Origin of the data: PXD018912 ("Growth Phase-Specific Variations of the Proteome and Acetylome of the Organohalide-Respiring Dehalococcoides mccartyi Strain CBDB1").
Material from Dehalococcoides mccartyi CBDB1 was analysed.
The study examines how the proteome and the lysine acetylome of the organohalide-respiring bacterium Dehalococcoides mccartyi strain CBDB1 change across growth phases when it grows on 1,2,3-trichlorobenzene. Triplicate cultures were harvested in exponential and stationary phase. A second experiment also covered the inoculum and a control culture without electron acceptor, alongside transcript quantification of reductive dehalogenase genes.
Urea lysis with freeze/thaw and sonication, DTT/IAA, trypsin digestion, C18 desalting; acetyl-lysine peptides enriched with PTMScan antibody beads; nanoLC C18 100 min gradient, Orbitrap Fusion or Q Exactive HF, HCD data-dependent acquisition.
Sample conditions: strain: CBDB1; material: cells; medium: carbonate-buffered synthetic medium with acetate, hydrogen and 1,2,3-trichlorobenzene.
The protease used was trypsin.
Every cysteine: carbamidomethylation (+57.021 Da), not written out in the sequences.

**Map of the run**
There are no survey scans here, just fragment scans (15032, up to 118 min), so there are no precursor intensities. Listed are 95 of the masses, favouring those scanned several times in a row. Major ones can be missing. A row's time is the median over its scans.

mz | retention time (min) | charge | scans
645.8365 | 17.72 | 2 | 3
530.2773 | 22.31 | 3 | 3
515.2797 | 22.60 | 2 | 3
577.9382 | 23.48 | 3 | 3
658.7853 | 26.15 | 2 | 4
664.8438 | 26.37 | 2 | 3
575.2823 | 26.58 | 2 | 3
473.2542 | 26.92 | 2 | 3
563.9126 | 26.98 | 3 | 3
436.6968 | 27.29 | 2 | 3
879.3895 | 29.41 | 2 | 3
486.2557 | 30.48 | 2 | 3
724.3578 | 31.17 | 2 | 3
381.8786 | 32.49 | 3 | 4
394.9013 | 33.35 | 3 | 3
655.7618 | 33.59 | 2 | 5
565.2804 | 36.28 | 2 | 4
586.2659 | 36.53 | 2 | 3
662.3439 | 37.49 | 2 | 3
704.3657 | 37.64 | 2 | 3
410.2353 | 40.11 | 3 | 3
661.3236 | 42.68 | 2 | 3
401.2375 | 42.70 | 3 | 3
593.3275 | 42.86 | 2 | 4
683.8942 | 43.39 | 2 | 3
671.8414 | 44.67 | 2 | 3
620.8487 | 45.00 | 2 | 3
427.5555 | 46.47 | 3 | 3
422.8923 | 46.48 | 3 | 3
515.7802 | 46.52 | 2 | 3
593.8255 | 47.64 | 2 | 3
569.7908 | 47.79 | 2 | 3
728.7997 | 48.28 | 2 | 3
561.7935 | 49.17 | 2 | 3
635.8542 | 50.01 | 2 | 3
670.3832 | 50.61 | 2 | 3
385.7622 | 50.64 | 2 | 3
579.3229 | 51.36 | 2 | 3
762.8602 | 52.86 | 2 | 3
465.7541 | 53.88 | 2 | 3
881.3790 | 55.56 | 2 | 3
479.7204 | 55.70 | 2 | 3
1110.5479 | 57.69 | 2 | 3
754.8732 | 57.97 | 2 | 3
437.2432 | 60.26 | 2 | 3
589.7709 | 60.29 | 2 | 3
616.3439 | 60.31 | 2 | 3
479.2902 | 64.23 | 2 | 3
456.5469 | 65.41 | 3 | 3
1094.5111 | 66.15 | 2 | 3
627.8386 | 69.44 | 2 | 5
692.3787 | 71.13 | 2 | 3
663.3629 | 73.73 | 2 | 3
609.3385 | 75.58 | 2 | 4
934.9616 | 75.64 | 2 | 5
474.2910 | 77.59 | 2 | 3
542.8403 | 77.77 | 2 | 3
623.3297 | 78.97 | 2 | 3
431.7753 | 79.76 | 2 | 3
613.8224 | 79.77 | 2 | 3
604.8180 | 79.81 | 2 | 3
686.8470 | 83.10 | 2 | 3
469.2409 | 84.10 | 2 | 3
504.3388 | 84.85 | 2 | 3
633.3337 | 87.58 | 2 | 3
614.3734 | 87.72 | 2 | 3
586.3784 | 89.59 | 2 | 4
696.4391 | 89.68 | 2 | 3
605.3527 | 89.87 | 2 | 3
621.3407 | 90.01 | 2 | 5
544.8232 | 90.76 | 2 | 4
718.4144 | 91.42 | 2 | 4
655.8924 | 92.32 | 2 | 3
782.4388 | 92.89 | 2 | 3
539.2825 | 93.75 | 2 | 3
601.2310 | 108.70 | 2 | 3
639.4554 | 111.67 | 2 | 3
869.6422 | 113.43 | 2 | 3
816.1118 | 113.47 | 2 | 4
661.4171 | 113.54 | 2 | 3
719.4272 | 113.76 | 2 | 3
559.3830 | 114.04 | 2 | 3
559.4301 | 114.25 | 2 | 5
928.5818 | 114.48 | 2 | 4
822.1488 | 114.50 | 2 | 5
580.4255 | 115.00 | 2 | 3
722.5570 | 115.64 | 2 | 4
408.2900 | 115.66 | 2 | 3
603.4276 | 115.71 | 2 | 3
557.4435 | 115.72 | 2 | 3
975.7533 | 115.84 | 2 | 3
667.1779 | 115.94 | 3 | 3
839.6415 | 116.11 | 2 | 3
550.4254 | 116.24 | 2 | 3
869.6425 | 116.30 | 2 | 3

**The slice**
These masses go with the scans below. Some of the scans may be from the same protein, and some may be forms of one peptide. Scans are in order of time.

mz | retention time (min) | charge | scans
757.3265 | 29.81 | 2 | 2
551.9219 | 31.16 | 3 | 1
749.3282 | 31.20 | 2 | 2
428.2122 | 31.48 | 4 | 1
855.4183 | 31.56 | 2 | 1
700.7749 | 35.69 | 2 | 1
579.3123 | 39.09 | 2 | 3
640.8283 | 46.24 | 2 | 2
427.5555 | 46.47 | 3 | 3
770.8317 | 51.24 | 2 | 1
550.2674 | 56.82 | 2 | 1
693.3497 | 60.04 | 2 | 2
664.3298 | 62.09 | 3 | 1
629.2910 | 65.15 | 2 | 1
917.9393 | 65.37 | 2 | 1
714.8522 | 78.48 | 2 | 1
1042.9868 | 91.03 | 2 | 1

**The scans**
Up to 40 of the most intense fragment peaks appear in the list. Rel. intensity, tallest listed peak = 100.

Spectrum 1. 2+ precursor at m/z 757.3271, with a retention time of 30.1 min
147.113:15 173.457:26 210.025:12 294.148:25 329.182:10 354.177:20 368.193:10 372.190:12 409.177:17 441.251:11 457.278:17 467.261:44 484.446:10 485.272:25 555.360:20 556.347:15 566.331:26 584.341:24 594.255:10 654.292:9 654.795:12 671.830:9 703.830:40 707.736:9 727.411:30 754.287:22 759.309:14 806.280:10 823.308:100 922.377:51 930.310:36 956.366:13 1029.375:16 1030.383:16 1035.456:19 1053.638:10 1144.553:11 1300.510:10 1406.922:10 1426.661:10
Proposed sequence: unassigned

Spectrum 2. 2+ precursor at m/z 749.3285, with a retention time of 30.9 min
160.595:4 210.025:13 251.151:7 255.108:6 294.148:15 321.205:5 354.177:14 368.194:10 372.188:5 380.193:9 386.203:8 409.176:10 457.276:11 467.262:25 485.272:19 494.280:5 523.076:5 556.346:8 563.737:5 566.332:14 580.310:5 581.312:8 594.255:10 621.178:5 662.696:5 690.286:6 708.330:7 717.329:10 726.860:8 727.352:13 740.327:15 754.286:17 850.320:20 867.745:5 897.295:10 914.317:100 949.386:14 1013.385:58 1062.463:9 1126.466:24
Proposed sequence: VGGGTLVCCGQDM[+15.9949]K - very high, 99%
Fragment assignments: {"y(2)+": 294.148, "y(3)+": 409.176, "y(5)+": 594.255, "y(6)+": 754.286, "y(7)+": 914.317, "y(8)+": 1013.385, "y(9)+": 1126.466, "y(9)++": 563.737, "b(5)+": 372.188, "b(6)+": 485.272, "y(6)-CH4SO+": 690.286, "y(7)-CH4SO+": 850.320, "y(7)-NH3+": 897.295, "y(8)-CH4SO+": 949.386, "y(9)-CH4SO+": 1062.463, "b(5)-H2O+": 354.177, "b(6)-H2O+": 467.262, "b(7)-H2O+": 566.332, "a(6)+": 457.276, "p-CH4SO++": 717.329, "p-H2O++": 740.327}

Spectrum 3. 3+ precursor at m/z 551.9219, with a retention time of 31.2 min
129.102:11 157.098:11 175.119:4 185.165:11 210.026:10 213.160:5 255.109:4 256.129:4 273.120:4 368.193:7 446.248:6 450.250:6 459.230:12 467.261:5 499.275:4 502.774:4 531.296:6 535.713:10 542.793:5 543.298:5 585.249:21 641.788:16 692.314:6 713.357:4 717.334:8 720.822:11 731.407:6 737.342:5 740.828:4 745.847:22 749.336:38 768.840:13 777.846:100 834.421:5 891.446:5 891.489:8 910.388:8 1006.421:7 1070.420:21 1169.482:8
Compared with scan 2, this peptide measures about 156.10 Da heavier. Shifted by that mass, divided by the ion's charge: that scan's y(2)+ to 450.250 (y(3)+ here), y(6)+ to 910.388 (y(7)+ here), y(7)+ to 1070.420 (y(8)+ here), y(8)+ to 1169.482 (y(9)+ here), y(9)++ to 641.788 (y(10)++ here).
Proposed sequence: VGGGTLVCCGQDM[+15.9949]KR - very high, 99%
Fragment assignments: {"y(1)+": 175.119, "y(3)+": 450.250, "y(7)+": 910.388, "y(8)+": 1070.420, "y(8)++": 535.713, "y(9)+": 1169.482, "y(9)++": 585.249, "y(10)++": 641.788, "y(11)++": 692.314, "y(12)++": 720.822, "y(13)++": 749.336, "y(14)++": 777.846, "b(2)+": 157.098, "y(8)-CH4SO+": 1006.421, "y(13)-CH4SO++": 717.334, "y(13)-NH3++": 740.828, "y(14)-CH4SO++": 745.847, "y(14)-H2O++": 768.840, "b(6)-H2O+": 467.261, "a(2)+": 129.102, "int. LV-CO": 185.165, "int. LV": 213.160, "int. GGGT": 273.120}

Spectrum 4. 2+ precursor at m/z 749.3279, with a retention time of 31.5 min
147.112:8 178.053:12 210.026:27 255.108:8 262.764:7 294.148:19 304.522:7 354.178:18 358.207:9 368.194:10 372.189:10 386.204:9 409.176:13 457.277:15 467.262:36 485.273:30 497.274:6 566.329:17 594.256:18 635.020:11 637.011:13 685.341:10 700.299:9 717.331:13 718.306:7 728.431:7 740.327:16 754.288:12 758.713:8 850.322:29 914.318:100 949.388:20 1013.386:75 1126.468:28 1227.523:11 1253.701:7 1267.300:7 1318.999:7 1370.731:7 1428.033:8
Same precursor as scan 2. Recurring here: scan 2's b(6)+, y(2)+, y(3)+, y(5)+, y(6)+, y(7)+, y(8)+ and y(9)+.
Proposed sequence: VGGGTLVCCGQDM[+15.9949]K - very high, 99%
Fragment assignments: {"y(1)+": 147.112, "y(2)+": 294.148, "y(3)+": 409.176, "y(5)+": 594.256, "y(6)+": 754.288, "y(7)+": 914.318, "y(8)+": 1013.386, "y(9)+": 1126.468, "y(10)+": 1227.523, "b(5)+": 372.189, "b(6)+": 485.273, "y(7)-CH4SO+": 850.322, "y(8)-CH4SO+": 949.388, "b(5)-H2O+": 354.178, "b(6)-H2O+": 467.262, "b(7)-H2O+": 566.329, "a(6)+": 457.277, "p-CH4SO++": 717.331, "p-H2O++": 740.327}

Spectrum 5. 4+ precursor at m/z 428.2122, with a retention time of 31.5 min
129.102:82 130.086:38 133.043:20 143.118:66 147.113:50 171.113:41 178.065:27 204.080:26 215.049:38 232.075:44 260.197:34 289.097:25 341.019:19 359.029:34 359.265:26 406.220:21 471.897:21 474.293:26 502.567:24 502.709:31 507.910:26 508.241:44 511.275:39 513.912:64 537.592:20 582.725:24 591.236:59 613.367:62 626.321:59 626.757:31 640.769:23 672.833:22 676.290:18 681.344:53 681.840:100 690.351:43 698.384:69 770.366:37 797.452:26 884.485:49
Proposed sequence: VACQTEHSVSHDVIK - very high, 99%
Fragment assignments: {"y(1)+": 147.113, "y(2)+": 260.197, "y(3)+": 359.265, "y(4)+": 474.293, "y(6)+": 698.384, "y(7)+": 797.452, "y(8)+": 884.485, "y(9)++": 511.275, "y(11)++": 626.321, "y(12)++": 690.351, "y(13)++": 770.366, "y(13)+++": 513.912, "y(14)+++": 537.592, "b(2)+": 171.113, "b(12)++": 676.290, "y(1)-H2O+": 129.102, "y(1)-NH3+": 130.086, "y(12)-NH3++": 681.840, "a(2)+": 143.118, "int. AC-CO": 204.080, "int. AC": 232.075, "int. CQ": 289.097, "immonium C(cam)": 133.043}

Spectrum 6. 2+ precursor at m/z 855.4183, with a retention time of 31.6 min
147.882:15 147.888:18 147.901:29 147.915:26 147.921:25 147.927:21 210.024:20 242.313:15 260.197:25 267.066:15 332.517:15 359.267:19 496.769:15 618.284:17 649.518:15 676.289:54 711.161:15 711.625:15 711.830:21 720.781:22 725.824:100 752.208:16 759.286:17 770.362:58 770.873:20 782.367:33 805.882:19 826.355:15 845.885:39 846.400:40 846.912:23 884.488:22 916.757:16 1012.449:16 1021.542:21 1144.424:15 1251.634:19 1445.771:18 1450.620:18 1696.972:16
Same neutral mass as scan 5, in a different charge state and at about the same time. Shared peaks include scan 5's b(12)++, y(2)+, y(3)+, y(8)+ and y(13)++.
Proposed sequence: VACQTEHSVSHDVIK - very high, 99%
Fragment assignments: {"y(2)+": 260.197, "y(3)+": 359.267, "y(8)+": 884.488, "y(9)+": 1021.542, "y(11)+": 1251.634, "y(13)++": 770.362, "y(14)++": 805.882, "b(7)+": 826.355, "b(9)+": 1012.449, "b(12)++": 676.289, "b(13)++": 725.824, "b(14)++": 782.367, "p-NH3++": 846.912}

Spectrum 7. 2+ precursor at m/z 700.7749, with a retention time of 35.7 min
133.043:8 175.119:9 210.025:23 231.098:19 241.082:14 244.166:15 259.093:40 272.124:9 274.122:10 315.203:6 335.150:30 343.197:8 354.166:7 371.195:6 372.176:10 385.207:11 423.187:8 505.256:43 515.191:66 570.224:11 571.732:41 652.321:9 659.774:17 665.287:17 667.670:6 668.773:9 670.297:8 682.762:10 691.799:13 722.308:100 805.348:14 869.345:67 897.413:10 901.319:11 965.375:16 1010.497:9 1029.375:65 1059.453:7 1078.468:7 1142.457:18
Proposed sequence: EELCM[+15.9949]GCGLCR - very high, 99%
Fragment assignments: {"y(1)+": 175.119, "y(2)+": 335.150, "y(4)+": 505.256, "y(5)+": 665.287, "y(6)+": 722.308, "y(7)+": 869.345, "y(8)+": 1029.375, "y(8)++": 515.191, "y(9)+": 1142.457, "y(9)++": 571.732, "b(2)+": 259.093, "b(3)+": 372.176, "y(7)-CH4SO+": 805.348, "y(8)-CH4SO+": 965.375, "b(2)-H2O+": 241.082, "b(3)-H2O+": 354.166, "a(2)+": 231.098, "p-CH4SO++": 668.773, "int. LC": 274.122, "immonium C(cam)": 133.043}

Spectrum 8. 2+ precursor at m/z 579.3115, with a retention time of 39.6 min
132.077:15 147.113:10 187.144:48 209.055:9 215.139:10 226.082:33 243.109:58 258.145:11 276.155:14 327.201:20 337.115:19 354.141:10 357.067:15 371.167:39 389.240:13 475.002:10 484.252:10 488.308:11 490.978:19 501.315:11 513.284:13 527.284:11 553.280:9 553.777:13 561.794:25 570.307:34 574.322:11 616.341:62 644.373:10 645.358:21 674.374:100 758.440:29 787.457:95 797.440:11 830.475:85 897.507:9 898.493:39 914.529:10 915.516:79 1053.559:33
Proposed sequence: NQQIGEVLEK - very high, 99%
Fragment assignments: {"y(1)+": 147.113, "y(2)+": 276.155, "y(3)+": 389.240, "y(4)+": 488.308, "y(6)+": 674.374, "y(7)+": 787.457, "y(8)+": 915.516, "b(2)+": 243.109, "b(3)+": 371.167, "b(4)+": 484.252, "y(2)-H2O+": 258.145, "y(8)-H2O+": 897.507, "y(8)-NH3+": 898.493, "y(9)-H2O++": 513.284, "b(2)-NH3+": 226.082, "b(3)-NH3+": 354.141, "p-H2O++": 570.307}
Probable co-eluting peptide: QDGVLAGAEVAK/2 at m/z 579.31, with y(6)+ 574.322, y(7)+ 645.358, y(8)+ 758.440, y(10)+ 914.529

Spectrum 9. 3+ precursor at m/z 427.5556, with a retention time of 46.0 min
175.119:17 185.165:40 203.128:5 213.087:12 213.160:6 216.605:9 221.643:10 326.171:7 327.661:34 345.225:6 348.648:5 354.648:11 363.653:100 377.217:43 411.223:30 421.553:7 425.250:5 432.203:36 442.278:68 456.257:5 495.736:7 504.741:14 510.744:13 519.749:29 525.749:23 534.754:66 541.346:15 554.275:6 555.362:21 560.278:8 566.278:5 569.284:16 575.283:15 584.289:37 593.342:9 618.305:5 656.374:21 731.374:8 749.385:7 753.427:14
Proposed sequence: KGEISFSVPCR at M+1 - low, 55%
Fragment assignments: {"y(1)+": 175.119, "y(3)+": 432.203, "y(3)++": 216.605, "y(5)+": 618.305, "b(7)+": 749.385, "b(4)-NH3+": 411.223, "b(7)-H2O+": 731.374}

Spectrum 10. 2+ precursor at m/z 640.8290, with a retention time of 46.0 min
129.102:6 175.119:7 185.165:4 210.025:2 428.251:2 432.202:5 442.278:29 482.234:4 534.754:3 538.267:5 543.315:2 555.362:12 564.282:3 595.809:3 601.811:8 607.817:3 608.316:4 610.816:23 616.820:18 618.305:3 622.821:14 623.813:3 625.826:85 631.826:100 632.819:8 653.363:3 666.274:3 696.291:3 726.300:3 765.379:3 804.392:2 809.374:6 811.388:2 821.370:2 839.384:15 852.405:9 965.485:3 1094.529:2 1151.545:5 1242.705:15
Proposed sequence: KGEISFSVPCR at M+1 - very high, 99%
Fragment assignments: {"y(1)+": 175.119, "y(3)+": 432.202, "y(5)+": 618.305, "y(6)+": 765.379, "y(7)+": 852.405, "y(8)+": 965.485, "y(9)+": 1094.529, "y(10)+": 1151.545, "b(4)+": 428.251}

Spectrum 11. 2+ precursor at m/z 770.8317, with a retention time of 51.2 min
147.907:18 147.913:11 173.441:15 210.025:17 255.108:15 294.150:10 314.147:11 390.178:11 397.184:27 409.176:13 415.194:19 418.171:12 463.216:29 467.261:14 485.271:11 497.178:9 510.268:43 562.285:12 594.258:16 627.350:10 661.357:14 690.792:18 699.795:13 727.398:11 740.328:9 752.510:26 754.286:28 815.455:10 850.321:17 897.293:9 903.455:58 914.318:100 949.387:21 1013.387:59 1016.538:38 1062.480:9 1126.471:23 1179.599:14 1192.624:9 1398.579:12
Relative to scan 2, this peptide measures about 43.01 Da heavier. Shared peaks include scan 2's y(2)+, y(3)+, y(5)+, y(6)+, y(7)+, y(8)+ and y(9)+. Shifted by that mass: scan 2's b(5)+ to 415.194.
Proposed sequence: [+43.0058]-VGGGTLVCCGQDM[+15.9949]K - high, 90%
Fragment assignments: {"y(2)+": 294.150, "y(3)+": 409.176, "y(5)+": 594.258, "y(6)+": 754.286, "y(7)+": 914.318, "y(8)+": 1013.387, "y(9)+": 1126.471, "y(13)+": 1398.579, "y(13)++": 699.795, "b(4)+": 314.147, "b(5)+": 415.194, "b(7)+": 627.350, "y(7)-CH4SO+": 850.321, "y(7)-NH3+": 897.293, "y(8)-CH4SO+": 949.387, "y(13)-H2O++": 690.792, "b(5)-H2O+": 397.184, "b(6)-H2O+": 510.268}

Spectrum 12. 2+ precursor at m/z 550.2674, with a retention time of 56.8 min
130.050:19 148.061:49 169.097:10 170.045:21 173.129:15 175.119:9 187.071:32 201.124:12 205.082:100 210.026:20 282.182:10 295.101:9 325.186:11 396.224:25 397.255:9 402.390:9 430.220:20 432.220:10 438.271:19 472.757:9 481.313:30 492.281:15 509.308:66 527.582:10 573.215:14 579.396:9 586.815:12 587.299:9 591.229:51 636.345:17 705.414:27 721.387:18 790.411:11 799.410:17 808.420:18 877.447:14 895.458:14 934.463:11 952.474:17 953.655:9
Proposed sequence: APINLPDSSGE - very high, 98%
Fragment assignments: {"y(1)+": 148.061, "y(2)+": 205.082, "y(6)+": 591.229, "b(2)+": 169.097, "b(3)+": 282.182, "b(4)+": 396.224, "b(5)+": 509.308, "b(7)+": 721.387, "b(8)+": 808.420, "b(9)+": 895.458, "b(10)+": 952.474, "y(1)-H2O+": 130.050, "y(2)-H2O+": 187.071, "y(6)-H2O+": 573.215, "b(5)-NH3+": 492.281, "b(8)-H2O+": 790.411, "b(9)-H2O+": 877.447, "b(10)-H2O+": 934.463, "a(5)+": 481.313, "int. PIN": 325.186, "int. PINL": 438.271}

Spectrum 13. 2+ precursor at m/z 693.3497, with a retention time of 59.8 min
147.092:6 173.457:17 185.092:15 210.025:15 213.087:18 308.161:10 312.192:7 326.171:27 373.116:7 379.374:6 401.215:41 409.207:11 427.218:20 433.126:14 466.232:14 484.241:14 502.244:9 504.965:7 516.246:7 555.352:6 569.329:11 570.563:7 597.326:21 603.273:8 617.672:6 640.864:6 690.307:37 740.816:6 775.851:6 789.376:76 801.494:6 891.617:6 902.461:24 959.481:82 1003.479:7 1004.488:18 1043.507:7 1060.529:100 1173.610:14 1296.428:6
Proposed sequence: DPITGIVSSDPER - very high, 99%
Fragment assignments: {"y(3)+": 401.215, "y(4)+": 516.246, "y(5)+": 603.273, "y(6)+": 690.307, "y(7)+": 789.376, "y(8)+": 902.461, "y(9)+": 959.481, "y(10)+": 1060.529, "y(11)+": 1173.610, "b(2)+": 213.087, "b(3)+": 326.171, "b(4)+": 427.218, "b(5)+": 484.241, "b(6)+": 597.326, "y(10)-NH3+": 1043.507, "b(3)-H2O+": 308.161, "b(4)-H2O+": 409.207, "b(5)-H2O+": 466.232, "a(2)+": 185.092, "a(6)+": 569.329, "int. PIT": 312.192}

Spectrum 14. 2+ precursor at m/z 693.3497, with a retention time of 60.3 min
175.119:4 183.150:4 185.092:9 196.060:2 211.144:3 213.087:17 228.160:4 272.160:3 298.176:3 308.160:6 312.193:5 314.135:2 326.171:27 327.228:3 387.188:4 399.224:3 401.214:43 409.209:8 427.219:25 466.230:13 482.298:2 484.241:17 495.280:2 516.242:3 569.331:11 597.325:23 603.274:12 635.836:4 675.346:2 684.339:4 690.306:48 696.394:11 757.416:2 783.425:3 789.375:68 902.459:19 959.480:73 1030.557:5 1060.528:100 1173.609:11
The same precursor as scan 13. Shared peaks include scan 13's y(4)+, y(5)+, y(6)+, y(7)+, y(8)+, y(9)+, y(10)+ and y(11)+.
Proposed sequence: DPITGIVSSDPER - very high, 99%
Fragment assignments: {"y(1)+": 175.119, "y(3)+": 401.214, "y(4)+": 516.242, "y(5)+": 603.274, "y(6)+": 690.306, "y(7)+": 789.375, "y(8)+": 902.459, "y(9)+": 959.480, "y(10)+": 1060.528, "y(11)+": 1173.609, "y(12)++": 635.836, "b(2)+": 213.087, "b(3)+": 326.171, "b(4)+": 427.219, "b(5)+": 484.241, "b(6)+": 597.325, "b(7)+": 696.394, "b(8)+": 783.425, "b(3)-H2O+": 308.160, "b(4)-H2O+": 409.209, "b(5)-H2O+": 466.230, "a(2)+": 185.092, "a(3)+": 298.176, "a(4)+": 399.224, "a(6)+": 569.331, "p-H2O++": 684.339, "int. PI-CO": 183.150, "int. PI": 211.144, "int. ITG": 272.160, "int. PIT": 312.193, "int. PITGI": 482.298}

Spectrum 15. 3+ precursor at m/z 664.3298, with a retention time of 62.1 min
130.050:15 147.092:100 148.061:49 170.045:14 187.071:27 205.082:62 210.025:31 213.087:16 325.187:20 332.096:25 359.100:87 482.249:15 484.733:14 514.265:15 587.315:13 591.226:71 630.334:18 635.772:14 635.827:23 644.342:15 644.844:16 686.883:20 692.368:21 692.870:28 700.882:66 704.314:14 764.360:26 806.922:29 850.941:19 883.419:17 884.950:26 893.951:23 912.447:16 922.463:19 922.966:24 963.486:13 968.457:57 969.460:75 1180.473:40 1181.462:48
Compared with scan 12, this peptide measures about 891.45 Da heavier. Recurring here: that scan's y(1)+, y(2)+ and y(6)+.
Proposed sequence: RIEDSYKAPINLPDSSGE - very high, 99%
Fragment assignments: {"y(1)+": 148.061, "y(2)+": 205.082, "y(6)+": 591.226, "y(7)+": 704.314, "b(4)+": 514.265, "b(6)+": 764.360, "b(8)+": 963.486, "b(8)++": 482.249, "b(10)++": 587.315, "b(11)++": 644.342, "b(12)++": 700.882, "b(14)++": 806.922, "b(16)++": 893.951, "b(17)++": 922.463, "y(1)-H2O+": 130.050, "y(2)-H2O+": 187.071, "b(11)-NH3++": 635.827, "b(12)-NH3++": 692.368, "b(16)-H2O++": 884.950, "int. PD": 213.087, "int. PIN": 325.187, "b(11)++ 13C": 644.844, "b(12)-NH3++ 13C": 692.870, "b(17)++ 13C": 922.966}

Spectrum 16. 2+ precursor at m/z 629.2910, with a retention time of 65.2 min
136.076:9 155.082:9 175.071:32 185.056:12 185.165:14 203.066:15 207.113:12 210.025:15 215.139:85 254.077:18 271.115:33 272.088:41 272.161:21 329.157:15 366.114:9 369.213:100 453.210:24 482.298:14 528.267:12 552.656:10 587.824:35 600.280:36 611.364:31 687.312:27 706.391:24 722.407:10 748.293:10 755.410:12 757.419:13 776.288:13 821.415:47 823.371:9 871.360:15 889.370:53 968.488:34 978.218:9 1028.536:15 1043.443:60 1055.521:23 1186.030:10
Proposed sequence: DSSFDSHLPGPV - very high, 99%
Fragment assignments: {"y(2)+": 215.139, "y(3)+": 272.161, "y(4)+": 369.213, "y(5)+": 482.298, "y(7)+": 706.391, "y(8)+": 821.415, "y(9)+": 968.488, "y(10)+": 1055.521, "y(10)++": 528.267, "b(2)+": 203.066, "b(7)+": 776.288, "b(8)+": 889.370, "b(10)+": 1043.443, "b(2)-H2O+": 185.056, "b(3)-H2O+": 272.088, "b(8)-H2O+": 871.360, "a(2)+": 175.071, "a(7)+": 748.293, "int. PG": 155.082, "int. DSHL": 453.210}

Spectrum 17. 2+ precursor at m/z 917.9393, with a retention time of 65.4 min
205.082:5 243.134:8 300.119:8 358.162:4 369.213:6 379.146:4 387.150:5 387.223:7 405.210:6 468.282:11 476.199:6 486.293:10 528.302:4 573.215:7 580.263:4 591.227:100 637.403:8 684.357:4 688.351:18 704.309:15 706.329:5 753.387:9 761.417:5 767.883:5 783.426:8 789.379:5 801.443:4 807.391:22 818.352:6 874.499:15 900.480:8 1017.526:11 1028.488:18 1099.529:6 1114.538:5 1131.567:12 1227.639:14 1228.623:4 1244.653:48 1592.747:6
Against scan 15, the neutral mass is about 156.10 Da lighter. Recurring here: that scan's y(2)+, y(6)+ and y(7)+. Shifted by that mass: that scan's b(4)+ to 358.162 (b(3)+ here), b(8)+ to 807.391 (b(7)+ here).
Proposed sequence: IEDSYKAPINLPDSSGE - very high, 99%
Fragment assignments: {"y(2)+": 205.082, "y(4)+": 379.146, "y(6)+": 591.227, "y(7)+": 704.309, "y(8)+": 818.352, "y(10)+": 1028.488, "y(11)+": 1099.529, "y(15)+": 1592.747, "b(2)+": 243.134, "b(3)+": 358.162, "b(7)+": 807.391, "b(9)+": 1017.526, "b(10)+": 1131.567, "b(11)+": 1244.653, "y(6)-H2O+": 573.215, "b(7)-H2O+": 789.379, "b(10)-NH3+": 1114.538, "int. PDS": 300.119, "int. PDSS": 387.150}

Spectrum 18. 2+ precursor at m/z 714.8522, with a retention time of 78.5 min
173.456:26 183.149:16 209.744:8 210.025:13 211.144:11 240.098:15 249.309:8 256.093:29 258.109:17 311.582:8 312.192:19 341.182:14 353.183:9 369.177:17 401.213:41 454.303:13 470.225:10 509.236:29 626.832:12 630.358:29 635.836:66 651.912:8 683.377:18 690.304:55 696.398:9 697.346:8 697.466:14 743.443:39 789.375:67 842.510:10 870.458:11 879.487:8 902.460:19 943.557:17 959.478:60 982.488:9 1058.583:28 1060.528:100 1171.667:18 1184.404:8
Compared with scan 13, this peptide measures about 43.01 Da heavier. The peaks in common include that scan's y(3)+, y(6)+, y(7)+, y(8)+, y(9)+ and y(10)+. Shifted by that mass: scan 13's b(2)+ to 256.093, b(3)+ to 369.177, b(4)+ to 470.225.
Proposed sequence: [+43.0058]-DPITGIVSSDPER - high, 85%
Fragment assignments: {"y(3)+": 401.213, "y(6)+": 690.304, "y(7)+": 789.375, "y(8)+": 902.460, "y(9)+": 959.478, "y(10)+": 1060.528, "y(12)++": 635.836, "b(2)+": 256.093, "b(3)+": 369.177, "b(4)+": 470.225, "y(12)-H2O++": 626.832, "b(5)-H2O+": 509.236, "a(3)+": 341.182, "int. PI-CO": 183.149, "int. PI": 211.144, "int. PIT": 312.192}

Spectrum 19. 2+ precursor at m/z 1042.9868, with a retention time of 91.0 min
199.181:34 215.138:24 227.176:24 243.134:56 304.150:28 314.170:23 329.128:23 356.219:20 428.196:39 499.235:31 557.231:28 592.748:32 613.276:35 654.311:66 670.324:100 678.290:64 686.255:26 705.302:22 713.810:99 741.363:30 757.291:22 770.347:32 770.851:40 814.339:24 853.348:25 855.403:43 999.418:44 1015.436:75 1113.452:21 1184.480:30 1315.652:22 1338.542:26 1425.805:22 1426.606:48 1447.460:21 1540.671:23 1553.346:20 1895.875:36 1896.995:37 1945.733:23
Proposed sequence: EIPACVANCPNEALELIDG - high, 90%
Fragment assignments: {"y(3)+": 304.150, "b(2)+": 243.134, "b(6)+": 670.324, "b(7)+": 741.363, "b(8)+": 855.403, "b(9)+": 1015.436, "b(13)+": 1426.606, "b(12)-NH3+": 1338.542, "a(2)+": 215.138, "int. EAL": 314.170, "int. PAC": 329.128, "int. LEL": 356.219, "int. PACV": 428.196, "int. PACVA": 499.235, "int. PACVAN": 613.276, "int. PNEALE": 654.311}

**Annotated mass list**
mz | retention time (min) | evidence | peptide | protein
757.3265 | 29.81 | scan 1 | unknown | -
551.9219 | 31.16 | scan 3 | VGGGTLVCCGQDM[+15.9949]KR | Desulforedoxin (A0A916KNI8)
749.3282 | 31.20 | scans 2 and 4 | VGGGTLVCCGQDM[+15.9949]K | Desulforedoxin (A0A916KNI8)
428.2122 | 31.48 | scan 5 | VACQTEHSVSHDVIK | Iron-sulfur cluster-binding protein (A0A916KMP9)
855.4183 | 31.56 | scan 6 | VACQTEHSVSHDVIK | Iron-sulfur cluster-binding protein (A0A916KMP9)
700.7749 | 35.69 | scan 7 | EELCM[+15.9949]GCGLCR | Iron-sulfur cluster-binding protein (A0A916KMP9)
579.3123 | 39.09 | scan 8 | NQQIGEVLEK | cbdbA196
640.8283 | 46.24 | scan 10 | KGEISFSVPCR at M+1 | Iron-sulfur cluster-binding protein (A0A916KMP9)
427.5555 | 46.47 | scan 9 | KGEISFSVPCR at M+1 (uncertain) | Iron-sulfur cluster-binding protein (A0A916KMP9), if the peptide is right
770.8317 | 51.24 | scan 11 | [+43.0058]-VGGGTLVCCGQDM[+15.9949]K | Desulforedoxin (A0A916KNI8)
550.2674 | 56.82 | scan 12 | APINLPDSSGE | Desulforedoxin (A0A916KNI8)
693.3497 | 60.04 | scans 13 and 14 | DPITGIVSSDPER | Iron-sulfur cluster-binding protein (A0A916KMP9)
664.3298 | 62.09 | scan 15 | RIEDSYKAPINLPDSSGE | Desulforedoxin (A0A916KNI8)
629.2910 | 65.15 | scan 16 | DSSFDSHLPGPV | cbdbA196
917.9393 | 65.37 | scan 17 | IEDSYKAPINLPDSSGE | Desulforedoxin (A0A916KNI8)
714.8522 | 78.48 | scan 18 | [+43.0058]-DPITGIVSSDPER | Iron-sulfur cluster-binding protein (A0A916KMP9)
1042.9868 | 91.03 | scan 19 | EIPACVANCPNEALELIDG | Iron-sulfur cluster-binding protein (A0A916KMP9)

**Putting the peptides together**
- Scans 2, 3, 4, 11, 12, 15 and 17: 5 peptides of Desulforedoxin (cbdbA1720, A0A916KNI8). These scans cover residues 24-55 of its 55 residues.
- Scans 5, 6, 7, 10, 13, 14, 18 and 19: 5 peptides of Iron-sulfur cluster-binding protein (cbdbA1061, A0A916KMP9). These scans cover residues 8-33, 49-59, 78-90 and 125-143 of its 143 residues. Scan 9 may belong here too.
- Scans 8 and 16: 2 peptides of Methyltransferase (cbdbA196, A0A916KLK7). These scans cover residues 123-132 and 181-192 of its 192 residues.